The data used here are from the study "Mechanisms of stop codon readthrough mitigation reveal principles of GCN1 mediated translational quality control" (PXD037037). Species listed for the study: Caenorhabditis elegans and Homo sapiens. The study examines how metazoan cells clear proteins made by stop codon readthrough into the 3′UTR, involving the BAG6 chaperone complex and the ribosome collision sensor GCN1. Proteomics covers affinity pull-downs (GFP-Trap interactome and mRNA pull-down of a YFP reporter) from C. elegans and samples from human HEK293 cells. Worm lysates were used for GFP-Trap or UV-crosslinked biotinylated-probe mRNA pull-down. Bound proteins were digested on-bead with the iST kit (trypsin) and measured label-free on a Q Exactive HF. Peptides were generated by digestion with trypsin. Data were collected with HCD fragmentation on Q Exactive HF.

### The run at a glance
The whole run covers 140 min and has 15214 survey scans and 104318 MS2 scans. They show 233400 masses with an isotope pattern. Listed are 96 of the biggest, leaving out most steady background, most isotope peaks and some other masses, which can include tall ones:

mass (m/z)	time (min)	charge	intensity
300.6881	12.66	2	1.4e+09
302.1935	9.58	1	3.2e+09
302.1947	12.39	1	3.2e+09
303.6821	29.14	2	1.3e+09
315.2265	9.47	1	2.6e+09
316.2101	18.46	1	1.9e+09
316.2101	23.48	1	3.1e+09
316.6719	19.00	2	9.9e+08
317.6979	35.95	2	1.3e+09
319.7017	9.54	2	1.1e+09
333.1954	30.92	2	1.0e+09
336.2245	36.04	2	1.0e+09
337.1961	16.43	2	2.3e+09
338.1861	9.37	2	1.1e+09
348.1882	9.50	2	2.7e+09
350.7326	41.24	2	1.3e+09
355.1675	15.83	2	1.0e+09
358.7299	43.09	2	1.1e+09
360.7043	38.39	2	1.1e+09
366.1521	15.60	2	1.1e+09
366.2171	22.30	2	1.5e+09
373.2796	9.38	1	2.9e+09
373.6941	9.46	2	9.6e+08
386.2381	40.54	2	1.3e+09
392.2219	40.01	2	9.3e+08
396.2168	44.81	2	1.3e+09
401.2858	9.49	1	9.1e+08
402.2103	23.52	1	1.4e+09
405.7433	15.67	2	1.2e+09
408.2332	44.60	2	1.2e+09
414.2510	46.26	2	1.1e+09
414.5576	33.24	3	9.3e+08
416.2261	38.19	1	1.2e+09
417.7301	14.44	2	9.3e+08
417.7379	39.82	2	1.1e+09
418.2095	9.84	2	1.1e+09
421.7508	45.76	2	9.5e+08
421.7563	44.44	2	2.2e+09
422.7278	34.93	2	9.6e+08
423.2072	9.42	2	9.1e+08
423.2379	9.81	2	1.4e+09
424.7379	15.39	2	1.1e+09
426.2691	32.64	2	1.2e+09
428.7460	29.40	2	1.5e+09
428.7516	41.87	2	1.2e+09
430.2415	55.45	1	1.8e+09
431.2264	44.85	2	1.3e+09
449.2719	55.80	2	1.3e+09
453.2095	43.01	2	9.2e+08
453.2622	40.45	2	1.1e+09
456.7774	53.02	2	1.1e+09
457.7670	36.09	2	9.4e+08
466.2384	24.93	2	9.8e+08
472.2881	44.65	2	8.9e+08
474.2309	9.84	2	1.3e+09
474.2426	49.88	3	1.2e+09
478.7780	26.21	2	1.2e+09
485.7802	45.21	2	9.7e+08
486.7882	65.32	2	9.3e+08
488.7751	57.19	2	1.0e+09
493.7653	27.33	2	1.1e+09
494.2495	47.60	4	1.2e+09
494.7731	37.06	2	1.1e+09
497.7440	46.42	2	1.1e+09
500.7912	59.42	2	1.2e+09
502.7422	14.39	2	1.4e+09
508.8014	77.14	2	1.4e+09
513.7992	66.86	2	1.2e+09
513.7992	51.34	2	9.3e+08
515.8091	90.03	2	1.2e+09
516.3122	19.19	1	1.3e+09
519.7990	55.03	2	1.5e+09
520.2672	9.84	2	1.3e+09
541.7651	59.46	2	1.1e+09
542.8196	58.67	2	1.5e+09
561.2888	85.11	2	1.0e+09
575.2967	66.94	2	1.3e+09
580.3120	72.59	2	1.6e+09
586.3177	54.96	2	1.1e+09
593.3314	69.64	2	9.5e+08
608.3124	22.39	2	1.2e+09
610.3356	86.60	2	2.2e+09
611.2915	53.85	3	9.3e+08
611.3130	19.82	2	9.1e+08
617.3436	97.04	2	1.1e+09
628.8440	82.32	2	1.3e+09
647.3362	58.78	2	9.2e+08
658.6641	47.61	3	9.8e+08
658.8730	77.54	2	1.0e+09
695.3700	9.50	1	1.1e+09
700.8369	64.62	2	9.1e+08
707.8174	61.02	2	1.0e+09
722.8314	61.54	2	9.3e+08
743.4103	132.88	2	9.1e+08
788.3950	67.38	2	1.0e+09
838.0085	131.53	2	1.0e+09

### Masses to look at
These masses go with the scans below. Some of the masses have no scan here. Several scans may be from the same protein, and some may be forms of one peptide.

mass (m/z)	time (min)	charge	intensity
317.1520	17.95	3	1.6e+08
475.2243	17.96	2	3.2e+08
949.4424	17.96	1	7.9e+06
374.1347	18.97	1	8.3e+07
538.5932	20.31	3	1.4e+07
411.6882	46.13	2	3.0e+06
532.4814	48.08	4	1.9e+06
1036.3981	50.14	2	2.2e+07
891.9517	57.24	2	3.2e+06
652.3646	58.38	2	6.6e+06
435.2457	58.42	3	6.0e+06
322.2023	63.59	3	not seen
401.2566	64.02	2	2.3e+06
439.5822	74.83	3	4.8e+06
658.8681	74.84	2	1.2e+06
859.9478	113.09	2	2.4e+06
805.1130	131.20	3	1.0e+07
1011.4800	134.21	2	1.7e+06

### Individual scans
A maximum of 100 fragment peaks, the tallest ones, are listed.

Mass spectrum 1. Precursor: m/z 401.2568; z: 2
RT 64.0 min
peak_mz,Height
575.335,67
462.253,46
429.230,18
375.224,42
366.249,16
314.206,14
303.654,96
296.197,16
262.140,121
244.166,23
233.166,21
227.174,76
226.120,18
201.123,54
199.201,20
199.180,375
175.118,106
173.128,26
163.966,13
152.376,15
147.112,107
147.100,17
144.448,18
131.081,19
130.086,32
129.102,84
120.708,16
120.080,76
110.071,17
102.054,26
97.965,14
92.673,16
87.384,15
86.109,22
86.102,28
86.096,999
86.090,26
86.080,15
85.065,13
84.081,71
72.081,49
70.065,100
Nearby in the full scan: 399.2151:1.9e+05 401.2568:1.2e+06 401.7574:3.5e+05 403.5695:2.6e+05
Peak labels: [(147.11, "y1"), (262.14, "y2"), (375.22, "y3"), (462.25, "y4"), (575.34, "y5"), (227.17, "b2"), (129.10, "y1-H2O"), (130.09, "y1-NH3"), (199.18, "a2"), (173.13, "internal LS-CO"), (201.12, "internal LS"), (296.20, "internal ILS-H2O"), (314.21, "internal ILS"), (429.23, "internal LSLD"), (84.08, "imm(K-NH3)"), (86.10, "imm(L/I)")]
Best match: LILSLDK
ID confidence: fair, 70%
Not ruled out: ILLSLDK [speculative, 5%]; LLISLDK [speculative, 5%]; another sequence or form [speculative, 20%]
Leucine and isoleucine cannot be told apart here.

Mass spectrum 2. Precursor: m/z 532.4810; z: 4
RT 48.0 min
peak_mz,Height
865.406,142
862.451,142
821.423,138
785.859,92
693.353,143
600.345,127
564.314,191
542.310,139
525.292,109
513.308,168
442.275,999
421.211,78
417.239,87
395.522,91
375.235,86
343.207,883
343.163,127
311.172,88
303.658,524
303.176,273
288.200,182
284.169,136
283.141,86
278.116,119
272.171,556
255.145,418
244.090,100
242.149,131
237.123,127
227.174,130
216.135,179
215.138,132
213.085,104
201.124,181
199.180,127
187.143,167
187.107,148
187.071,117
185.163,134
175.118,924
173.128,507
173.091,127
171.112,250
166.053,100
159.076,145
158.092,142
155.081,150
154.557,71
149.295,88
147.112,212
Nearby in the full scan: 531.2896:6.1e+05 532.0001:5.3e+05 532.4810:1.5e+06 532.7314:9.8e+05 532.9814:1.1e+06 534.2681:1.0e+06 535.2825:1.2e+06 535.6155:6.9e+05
Peak labels: [(175.12, "y1"), (272.17, "y2"), (343.21, "y3"), (442.28, "y4"), (513.31, "y5"), (600.35, "y6"), (862.45, "y8"), (216.14, "b2"), (158.09, "y1-NH3"), (255.15, "b3-H2O"), (159.08, "internal SA"), (171.11, "internal AV"), (187.07, "internal GE"), (242.15, "internal AVA")]
Best match: SKGESDDFHM[+15.9949]DFDSAVAPR
ID confidence: good, 90%
Not ruled out: -

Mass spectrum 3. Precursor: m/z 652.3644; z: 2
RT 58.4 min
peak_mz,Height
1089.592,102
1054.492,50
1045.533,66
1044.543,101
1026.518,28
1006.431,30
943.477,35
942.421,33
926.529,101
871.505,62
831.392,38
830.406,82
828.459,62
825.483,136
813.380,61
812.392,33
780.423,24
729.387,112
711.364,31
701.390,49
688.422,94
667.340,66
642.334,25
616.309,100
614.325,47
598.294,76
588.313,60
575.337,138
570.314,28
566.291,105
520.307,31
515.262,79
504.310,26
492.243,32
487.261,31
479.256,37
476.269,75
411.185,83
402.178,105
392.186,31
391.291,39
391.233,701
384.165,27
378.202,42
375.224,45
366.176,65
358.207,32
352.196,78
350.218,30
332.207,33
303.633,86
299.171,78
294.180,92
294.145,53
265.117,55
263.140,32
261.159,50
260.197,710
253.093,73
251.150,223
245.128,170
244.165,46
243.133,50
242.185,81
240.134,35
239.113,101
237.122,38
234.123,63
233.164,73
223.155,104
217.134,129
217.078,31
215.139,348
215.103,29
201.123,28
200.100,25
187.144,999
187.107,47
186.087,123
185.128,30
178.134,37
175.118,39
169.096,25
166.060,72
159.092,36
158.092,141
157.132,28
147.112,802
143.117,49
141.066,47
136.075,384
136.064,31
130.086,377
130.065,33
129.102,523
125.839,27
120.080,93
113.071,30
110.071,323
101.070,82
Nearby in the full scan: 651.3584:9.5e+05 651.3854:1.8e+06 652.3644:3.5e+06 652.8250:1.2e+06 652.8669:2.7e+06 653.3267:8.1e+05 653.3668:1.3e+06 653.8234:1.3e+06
Peak labels: [(147.11, "y1"), (260.20, "y2"), (375.22, "y3"), (476.27, "y4"), (575.34, "y5"), (688.42, "y6"), (825.48, "y7"), (926.53, "y8"), (1089.59, "y9"), (215.14, "b2"), (378.20, "b3"), (616.31, "b5"), (729.39, "b6"), (828.46, "b7"), (1044.54, "b9"), (129.10, "y1-H2O"), (130.09, "y1-NH3"), (242.19, "y2-H2O"), (598.29, "b5-H2O"), (1026.52, "b9-H2O"), (187.14, "a2"), (588.31, "a5"), (201.12, "internal VT"), (223.16, "internal HI-CO"), (237.12, "internal YT-CO"), (239.11, "internal TH"), (251.15, "internal HI"), (265.12, "internal YT"), (350.22, "internal HIV"), (352.20, "internal THI"), (384.17, "internal YTH-H2O"), (402.18, "internal YTH"), (515.26, "internal LYTH"), (110.07, "imm(H)"), (136.08, "imm(Y)")]
Best match: TLYTHIVTDIK
ID confidence: firm, 99%
Not ruled out: -

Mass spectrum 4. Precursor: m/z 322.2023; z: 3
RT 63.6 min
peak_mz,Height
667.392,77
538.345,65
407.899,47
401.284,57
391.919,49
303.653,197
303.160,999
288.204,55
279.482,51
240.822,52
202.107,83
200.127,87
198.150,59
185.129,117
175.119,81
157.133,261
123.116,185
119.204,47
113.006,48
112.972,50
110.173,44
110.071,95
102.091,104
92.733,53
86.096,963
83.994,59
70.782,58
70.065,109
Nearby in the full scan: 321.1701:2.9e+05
Peak labels: [(175.12, "y1"), (288.20, "y2"), (401.28, "y3"), (538.35, "y4"), (667.39, "y5"), (185.13, "b2"), (157.13, "a2"), (86.10, "imm(L/I)"), (110.07, "imm(H)")]
Best match: LALEHLLR
ID confidence: firm, 99%
Not ruled out: -

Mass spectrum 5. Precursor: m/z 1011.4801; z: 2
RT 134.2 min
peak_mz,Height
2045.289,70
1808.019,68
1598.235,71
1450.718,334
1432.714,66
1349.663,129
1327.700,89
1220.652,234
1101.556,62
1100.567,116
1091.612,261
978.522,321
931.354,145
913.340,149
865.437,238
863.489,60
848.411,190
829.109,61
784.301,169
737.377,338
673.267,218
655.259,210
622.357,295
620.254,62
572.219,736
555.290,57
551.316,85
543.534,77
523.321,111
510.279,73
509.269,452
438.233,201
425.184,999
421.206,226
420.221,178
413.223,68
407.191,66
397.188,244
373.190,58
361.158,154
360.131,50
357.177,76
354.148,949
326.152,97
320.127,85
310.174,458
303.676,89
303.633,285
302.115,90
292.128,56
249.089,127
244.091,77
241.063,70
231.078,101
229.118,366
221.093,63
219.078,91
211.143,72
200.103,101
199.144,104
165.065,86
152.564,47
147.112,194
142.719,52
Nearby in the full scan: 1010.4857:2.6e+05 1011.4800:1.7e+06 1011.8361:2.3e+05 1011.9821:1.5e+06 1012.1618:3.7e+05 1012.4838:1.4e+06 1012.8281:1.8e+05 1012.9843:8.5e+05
Peak labels: [(147.11, "y1"), (310.17, "y2"), (438.23, "y3"), (509.27, "y4"), (622.36, "y5"), (737.38, "y6"), (865.44, "y7"), (978.52, "y8"), (1091.61, "y9"), (1220.65, "y10"), (241.06, "b2"), (354.15, "b3"), (425.18, "b4"), (572.22, "b5"), (673.27, "b6"), (931.35, "b8"), (420.22, "y3-H2O"), (421.21, "y3-NH3"), (848.41, "y7-NH3"), (1432.71, "y12-H2O"), (655.26, "b6-H2O"), (784.30, "b7-H2O"), (913.34, "b8-H2O"), (326.15, "a3"), (397.19, "a4"), (200.10, "internal AQ"), (211.14, "internal PL"), (219.08, "internal AM[+15.9949]"), (221.09, "internal M[+15.9949]T-CO"), (229.12, "internal DL"), (231.08, "internal M[+15.9949]T-H2O"), (244.09, "internal QD"), (249.09, "internal M[+15.9949]T"), (292.13, "internal QY"), (302.12, "internal AM[+15.9949]T-H2O"), (320.13, "internal AM[+15.9949]T"), (357.18, "internal LQD")]
Best match: C[+39.9949]PLAM[+15.9949]TEELLQDLAQYK
ID confidence: fair, 75%
Not ruled out: another sequence or form [speculative, 25%]

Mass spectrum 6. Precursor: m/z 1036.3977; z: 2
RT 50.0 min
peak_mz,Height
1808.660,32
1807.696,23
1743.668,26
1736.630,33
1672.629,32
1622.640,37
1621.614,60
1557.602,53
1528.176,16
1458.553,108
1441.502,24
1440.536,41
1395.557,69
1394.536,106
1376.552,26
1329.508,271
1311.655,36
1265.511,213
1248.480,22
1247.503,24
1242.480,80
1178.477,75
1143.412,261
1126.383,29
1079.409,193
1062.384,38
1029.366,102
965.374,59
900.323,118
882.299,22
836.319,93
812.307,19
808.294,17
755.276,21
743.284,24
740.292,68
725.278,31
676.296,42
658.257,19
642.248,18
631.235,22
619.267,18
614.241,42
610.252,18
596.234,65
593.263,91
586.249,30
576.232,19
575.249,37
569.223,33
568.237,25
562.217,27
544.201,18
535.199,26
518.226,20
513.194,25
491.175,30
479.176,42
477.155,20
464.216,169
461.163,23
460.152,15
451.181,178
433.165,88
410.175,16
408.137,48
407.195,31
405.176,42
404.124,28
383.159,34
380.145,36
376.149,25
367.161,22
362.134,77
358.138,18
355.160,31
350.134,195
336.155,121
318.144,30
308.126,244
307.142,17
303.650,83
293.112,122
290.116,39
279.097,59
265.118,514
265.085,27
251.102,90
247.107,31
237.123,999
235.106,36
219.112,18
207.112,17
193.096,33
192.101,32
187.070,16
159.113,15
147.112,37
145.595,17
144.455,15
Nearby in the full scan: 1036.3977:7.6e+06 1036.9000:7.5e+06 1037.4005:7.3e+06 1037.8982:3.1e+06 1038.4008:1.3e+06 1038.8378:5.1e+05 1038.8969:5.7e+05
Peak labels: none
Best match: no confident match

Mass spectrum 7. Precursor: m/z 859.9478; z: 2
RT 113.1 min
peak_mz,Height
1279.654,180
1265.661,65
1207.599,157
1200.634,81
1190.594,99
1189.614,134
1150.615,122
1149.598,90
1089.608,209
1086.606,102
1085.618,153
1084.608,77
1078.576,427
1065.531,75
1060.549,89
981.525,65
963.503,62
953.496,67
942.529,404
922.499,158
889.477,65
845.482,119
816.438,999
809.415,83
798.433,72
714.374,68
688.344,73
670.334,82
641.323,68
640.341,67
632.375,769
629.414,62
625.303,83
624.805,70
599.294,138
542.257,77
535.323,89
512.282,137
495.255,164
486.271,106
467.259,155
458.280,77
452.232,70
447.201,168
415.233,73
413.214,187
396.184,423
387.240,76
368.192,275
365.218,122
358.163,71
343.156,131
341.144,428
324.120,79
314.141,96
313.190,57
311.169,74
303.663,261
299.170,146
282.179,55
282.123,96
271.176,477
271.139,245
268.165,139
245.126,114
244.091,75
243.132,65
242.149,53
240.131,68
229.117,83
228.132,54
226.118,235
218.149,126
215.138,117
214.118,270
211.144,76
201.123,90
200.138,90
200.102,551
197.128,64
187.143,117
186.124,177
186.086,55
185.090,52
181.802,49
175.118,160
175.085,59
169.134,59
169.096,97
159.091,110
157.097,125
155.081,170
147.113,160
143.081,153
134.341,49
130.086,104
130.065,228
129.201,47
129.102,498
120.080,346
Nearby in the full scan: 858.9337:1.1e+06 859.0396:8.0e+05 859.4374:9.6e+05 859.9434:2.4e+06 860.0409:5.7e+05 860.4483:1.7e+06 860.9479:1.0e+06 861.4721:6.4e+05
Peak labels: [(147.11, "y1"), (218.15, "y2"), (365.22, "y3"), (535.32, "y5"), (632.38, "y6"), (981.53, "y8"), (1078.58, "y9"), (143.08, "b2"), (200.10, "b3"), (299.17, "b4"), (413.21, "b5"), (512.28, "b6"), (641.32, "b7"), (129.10, "y1-H2O"), (130.09, "y1-NH3"), (200.14, "y2-H2O"), (201.12, "y2-NH3"), (1190.59, "y10-NH3"), (396.18, "b5-NH3"), (495.26, "b6-NH3"), (271.18, "a4"), (228.13, "internal AGV"), (268.17, "internal PGL"), (271.14, "internal GVN"), (415.23, "internal PGLF"), (447.20, "internal PFW[+15.9949]"), (486.27, "internal PGLFA"), (120.08, "imm(F)"), (159.09, "imm(W)")]
Best match: AAGVNVEPFW[+15.9949]PGLFAK
ID confidence: fair, 70%
Not ruled out: another sequence or form [speculative, 30%]

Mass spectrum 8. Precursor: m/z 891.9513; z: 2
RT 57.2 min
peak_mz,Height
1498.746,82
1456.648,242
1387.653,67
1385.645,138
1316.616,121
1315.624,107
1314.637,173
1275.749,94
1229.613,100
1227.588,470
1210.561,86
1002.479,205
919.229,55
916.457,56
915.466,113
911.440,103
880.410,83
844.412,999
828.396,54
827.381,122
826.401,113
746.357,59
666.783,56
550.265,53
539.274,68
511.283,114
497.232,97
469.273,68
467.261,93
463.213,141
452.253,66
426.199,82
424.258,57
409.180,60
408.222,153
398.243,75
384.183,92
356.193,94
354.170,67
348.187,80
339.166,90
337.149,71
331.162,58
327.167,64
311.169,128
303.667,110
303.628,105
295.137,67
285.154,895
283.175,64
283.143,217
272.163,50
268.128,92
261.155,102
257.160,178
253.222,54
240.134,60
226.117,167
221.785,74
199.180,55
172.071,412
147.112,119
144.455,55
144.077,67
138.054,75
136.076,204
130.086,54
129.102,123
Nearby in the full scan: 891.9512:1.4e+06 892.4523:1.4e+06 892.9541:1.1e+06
Peak labels: [(147.11, "y1"), (348.19, "y3"), (463.21, "y4"), (844.41, "y8"), (1002.48, "y10"), (1227.59, "y12"), (1314.64, "y13"), (1385.65, "y14"), (1498.75, "y15"), (172.07, "b2"), (285.15, "b3"), (398.24, "b4"), (469.27, "b5"), (129.10, "y1-H2O"), (130.09, "y1-NH3"), (331.16, "y3-NH3"), (826.40, "y8-H2O"), (827.38, "y8-NH3"), (1210.56, "y12-NH3"), (268.13, "b3-NH3"), (452.25, "b5-NH3"), (539.27, "b6-NH3"), (144.08, "a2"), (257.16, "a3"), (226.12, "internal PQ"), (497.23, "internal PGNLD")]
Best match: NGILASPQSAPGNLDNSK
ID confidence: firm, 99%
Not ruled out: -

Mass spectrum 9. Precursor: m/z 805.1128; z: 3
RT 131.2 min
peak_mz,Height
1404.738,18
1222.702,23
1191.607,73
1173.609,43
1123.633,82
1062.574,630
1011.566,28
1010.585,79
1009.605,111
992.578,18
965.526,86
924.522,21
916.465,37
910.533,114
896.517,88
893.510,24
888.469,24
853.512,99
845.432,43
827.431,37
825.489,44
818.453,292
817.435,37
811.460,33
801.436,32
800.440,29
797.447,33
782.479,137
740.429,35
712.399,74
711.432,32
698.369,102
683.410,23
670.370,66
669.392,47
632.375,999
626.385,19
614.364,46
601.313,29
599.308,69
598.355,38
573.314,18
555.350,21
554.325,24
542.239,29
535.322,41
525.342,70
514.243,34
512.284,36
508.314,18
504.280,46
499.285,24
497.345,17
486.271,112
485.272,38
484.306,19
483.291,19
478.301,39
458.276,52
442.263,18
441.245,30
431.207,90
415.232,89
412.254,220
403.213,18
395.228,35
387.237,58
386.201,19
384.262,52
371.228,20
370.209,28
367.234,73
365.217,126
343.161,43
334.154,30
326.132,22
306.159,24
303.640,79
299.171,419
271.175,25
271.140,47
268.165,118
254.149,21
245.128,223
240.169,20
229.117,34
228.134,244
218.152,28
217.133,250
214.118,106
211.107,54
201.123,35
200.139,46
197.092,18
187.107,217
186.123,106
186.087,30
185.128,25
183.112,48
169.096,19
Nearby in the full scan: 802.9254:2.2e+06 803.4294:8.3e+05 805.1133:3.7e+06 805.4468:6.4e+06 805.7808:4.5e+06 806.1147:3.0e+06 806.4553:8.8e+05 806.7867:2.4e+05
Peak labels: [(218.15, "y2"), (365.22, "y3"), (183.11, "y3^2"), (478.30, "y4"), (535.32, "y5"), (268.17, "y5^2"), (632.38, "y6"), (818.45, "y7"), (965.53, "y8"), (1062.57, "y9"), (1191.61, "y10"), (1404.74, "y12"), (228.13, "b2"), (299.17, "b3"), (412.25, "b4"), (525.34, "b5"), (711.43, "b6"), (782.48, "b7"), (853.51, "b8"), (910.53, "b9"), (1009.61, "b10"), (1222.70, "b12"), (201.12, "y2-NH3"), (1173.61, "y10-H2O"), (211.11, "b2-NH3"), (395.23, "b4-NH3"), (508.31, "b5-NH3"), (893.51, "b9-NH3"), (992.58, "b10-NH3"), (200.14, "a2"), (271.18, "a3"), (384.26, "a4"), (497.35, "a5"), (185.13, "internal AL"), (186.09, "internal NA"), (186.12, "internal VN-CO"), (214.12, "internal VN"), (217.13, "internal PF-CO"), (229.12, "internal VE"), (245.13, "internal PF"), (271.14, "internal GVN"), (306.16, "internal FW-CO"), (334.15, "internal FW"), (343.16, "internal NVE"), (370.21, "internal GVNV"), (371.23, "internal IK[+58.0055]A"), (386.20, "internal K[+58.0055]AAG"), (415.23, "internal PGLF"), (431.21, "internal PFW"), (442.26, "internal IK[+58.0055]AA"), (486.27, "internal PGLFA")]
Best match: INALIK[+58.0055]AAGVNVEPFWPGLFAK
ID confidence: fair, 75%
Not ruled out: another sequence or form [speculative, 25%]

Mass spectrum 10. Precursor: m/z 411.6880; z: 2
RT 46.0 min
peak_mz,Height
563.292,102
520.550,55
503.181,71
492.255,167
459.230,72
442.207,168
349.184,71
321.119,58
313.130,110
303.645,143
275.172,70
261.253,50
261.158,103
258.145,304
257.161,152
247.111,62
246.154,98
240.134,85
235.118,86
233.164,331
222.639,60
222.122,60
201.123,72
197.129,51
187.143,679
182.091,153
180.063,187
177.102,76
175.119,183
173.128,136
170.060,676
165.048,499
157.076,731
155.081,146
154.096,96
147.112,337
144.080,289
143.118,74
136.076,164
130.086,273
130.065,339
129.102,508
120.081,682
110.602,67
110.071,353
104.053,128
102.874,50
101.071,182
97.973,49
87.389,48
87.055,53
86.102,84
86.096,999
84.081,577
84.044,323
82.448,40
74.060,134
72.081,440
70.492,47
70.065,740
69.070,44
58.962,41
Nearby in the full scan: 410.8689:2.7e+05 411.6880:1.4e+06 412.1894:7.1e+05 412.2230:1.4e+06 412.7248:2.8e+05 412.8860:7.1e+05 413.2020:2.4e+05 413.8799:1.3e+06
Peak labels: none
Best match: none found

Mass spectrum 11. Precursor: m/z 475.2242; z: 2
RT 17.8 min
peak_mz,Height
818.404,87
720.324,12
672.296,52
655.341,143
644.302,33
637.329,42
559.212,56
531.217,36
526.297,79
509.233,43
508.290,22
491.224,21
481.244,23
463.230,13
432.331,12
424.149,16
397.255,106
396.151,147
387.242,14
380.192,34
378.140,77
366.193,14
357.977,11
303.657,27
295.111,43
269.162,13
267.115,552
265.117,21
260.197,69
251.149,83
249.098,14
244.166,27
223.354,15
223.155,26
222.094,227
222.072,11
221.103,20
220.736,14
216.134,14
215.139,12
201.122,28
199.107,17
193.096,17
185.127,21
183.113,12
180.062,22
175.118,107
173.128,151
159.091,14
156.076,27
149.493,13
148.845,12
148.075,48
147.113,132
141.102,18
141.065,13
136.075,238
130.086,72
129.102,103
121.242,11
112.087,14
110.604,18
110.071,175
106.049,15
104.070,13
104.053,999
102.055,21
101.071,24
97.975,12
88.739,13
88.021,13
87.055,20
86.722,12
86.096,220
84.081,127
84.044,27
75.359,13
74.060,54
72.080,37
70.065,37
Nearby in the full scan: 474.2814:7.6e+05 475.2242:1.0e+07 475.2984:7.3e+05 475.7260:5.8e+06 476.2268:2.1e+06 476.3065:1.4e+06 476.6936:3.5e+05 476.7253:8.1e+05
Peak labels: [(147.11, "y1"), (260.20, "y2"), (397.26, "y3"), (526.30, "y4"), (655.34, "y5"), (818.40, "y6"), (295.11, "b2"), (424.15, "b3"), (129.10, "y1-H2O"), (130.09, "y1-NH3"), (508.29, "y4-H2O"), (637.33, "y5-H2O"), (267.12, "a2"), (223.16, "internal HL-CO"), (251.15, "internal HL"), (378.14, "internal EEH-H2O"), (380.19, "internal EHL"), (396.15, "internal EEH"), (509.23, "internal EEHL"), (559.21, "internal YEEH"), (84.04, "imm(E-H2O)"), (84.08, "imm(K-NH3)"), (86.10, "imm(L/I)"), (102.06, "imm(E)"), (104.05, "imm(M)"), (110.07, "imm(H)"), (136.08, "imm(Y)")]
Best match: MYEEHLK
ID confidence: firm, 99%
Not ruled out: -

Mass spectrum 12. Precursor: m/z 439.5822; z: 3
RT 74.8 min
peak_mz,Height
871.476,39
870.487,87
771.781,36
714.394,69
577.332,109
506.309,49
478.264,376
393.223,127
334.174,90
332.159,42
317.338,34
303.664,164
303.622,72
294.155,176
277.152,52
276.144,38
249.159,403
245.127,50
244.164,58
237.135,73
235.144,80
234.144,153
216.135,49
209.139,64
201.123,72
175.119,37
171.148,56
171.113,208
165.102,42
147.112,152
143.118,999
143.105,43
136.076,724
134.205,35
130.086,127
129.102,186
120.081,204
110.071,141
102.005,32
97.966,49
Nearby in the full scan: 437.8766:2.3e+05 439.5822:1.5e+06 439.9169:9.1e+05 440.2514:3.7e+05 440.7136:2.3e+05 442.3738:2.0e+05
Peak labels: [(147.11, "y1"), (234.14, "y2"), (478.26, "y4"), (577.33, "y5"), (714.39, "y6"), (870.49, "y8"), (171.11, "b2"), (334.17, "b3"), (129.10, "y1-H2O"), (130.09, "y1-NH3"), (216.14, "y2-H2O"), (143.12, "a2"), (209.14, "internal VH-CO"), (237.14, "internal VH"), (245.13, "internal PF"), (249.16, "internal YI-CO"), (277.15, "internal YI"), (294.16, "internal GVH"), (332.16, "internal PFS"), (393.22, "internal GVHV"), (110.07, "imm(H)"), (120.08, "imm(F)"), (136.08, "imm(Y)")]
Best match: AVYIGVHVPFSK
ID confidence: firm, 99%
Not ruled out: -

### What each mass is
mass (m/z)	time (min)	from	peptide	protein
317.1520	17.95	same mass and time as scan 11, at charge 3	MYEEHLK	ERH
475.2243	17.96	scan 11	MYEEHLK	ERH
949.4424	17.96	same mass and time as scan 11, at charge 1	MYEEHLK	ERH
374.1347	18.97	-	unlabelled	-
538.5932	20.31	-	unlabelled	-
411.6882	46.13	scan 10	unlabelled	-
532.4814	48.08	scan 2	SKGESDDFHM[+15.9949]DFDSAVAPR	TOP2A
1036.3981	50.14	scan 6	unlabelled	-
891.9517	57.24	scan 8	NGILASPQSAPGNLDNSK	a variant or close relative of SLC4A7
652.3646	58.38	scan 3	TLYTHIVTDIK	SDAD1
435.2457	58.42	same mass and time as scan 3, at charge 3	TLYTHIVTDIK	SDAD1
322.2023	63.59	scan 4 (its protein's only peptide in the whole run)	LALEHLLR	ODF2L (rests on one peptide)
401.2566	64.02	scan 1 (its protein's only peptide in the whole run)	LILSLDK (uncertain)	RPP40 (or a close relative), if the peptide is right (rests on one peptide)
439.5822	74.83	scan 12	AVYIGVHVPFSK	SLC4A7
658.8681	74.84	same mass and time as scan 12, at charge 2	AVYIGVHVPFSK	SLC4A7
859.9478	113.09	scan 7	AAGVNVEPFW[+15.9949]PGLFAK (uncertain)	RPLP1, if the peptide is right
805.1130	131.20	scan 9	INALIK[+58.0055]AAGVNVEPFWPGLFAK (uncertain)	RPLP1, if the peptide is right
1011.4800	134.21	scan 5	C[+39.9949]PLAM[+15.9949]TEELLQDLAQYK (uncertain)	SDAD1, if the peptide is right

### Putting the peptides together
- Scans 8 and 12: 2 peptides of Sodium bicarbonate cotransporter 3 (SLC4A7, Q9Y6M7, Homo sapiens) or of its close relatives.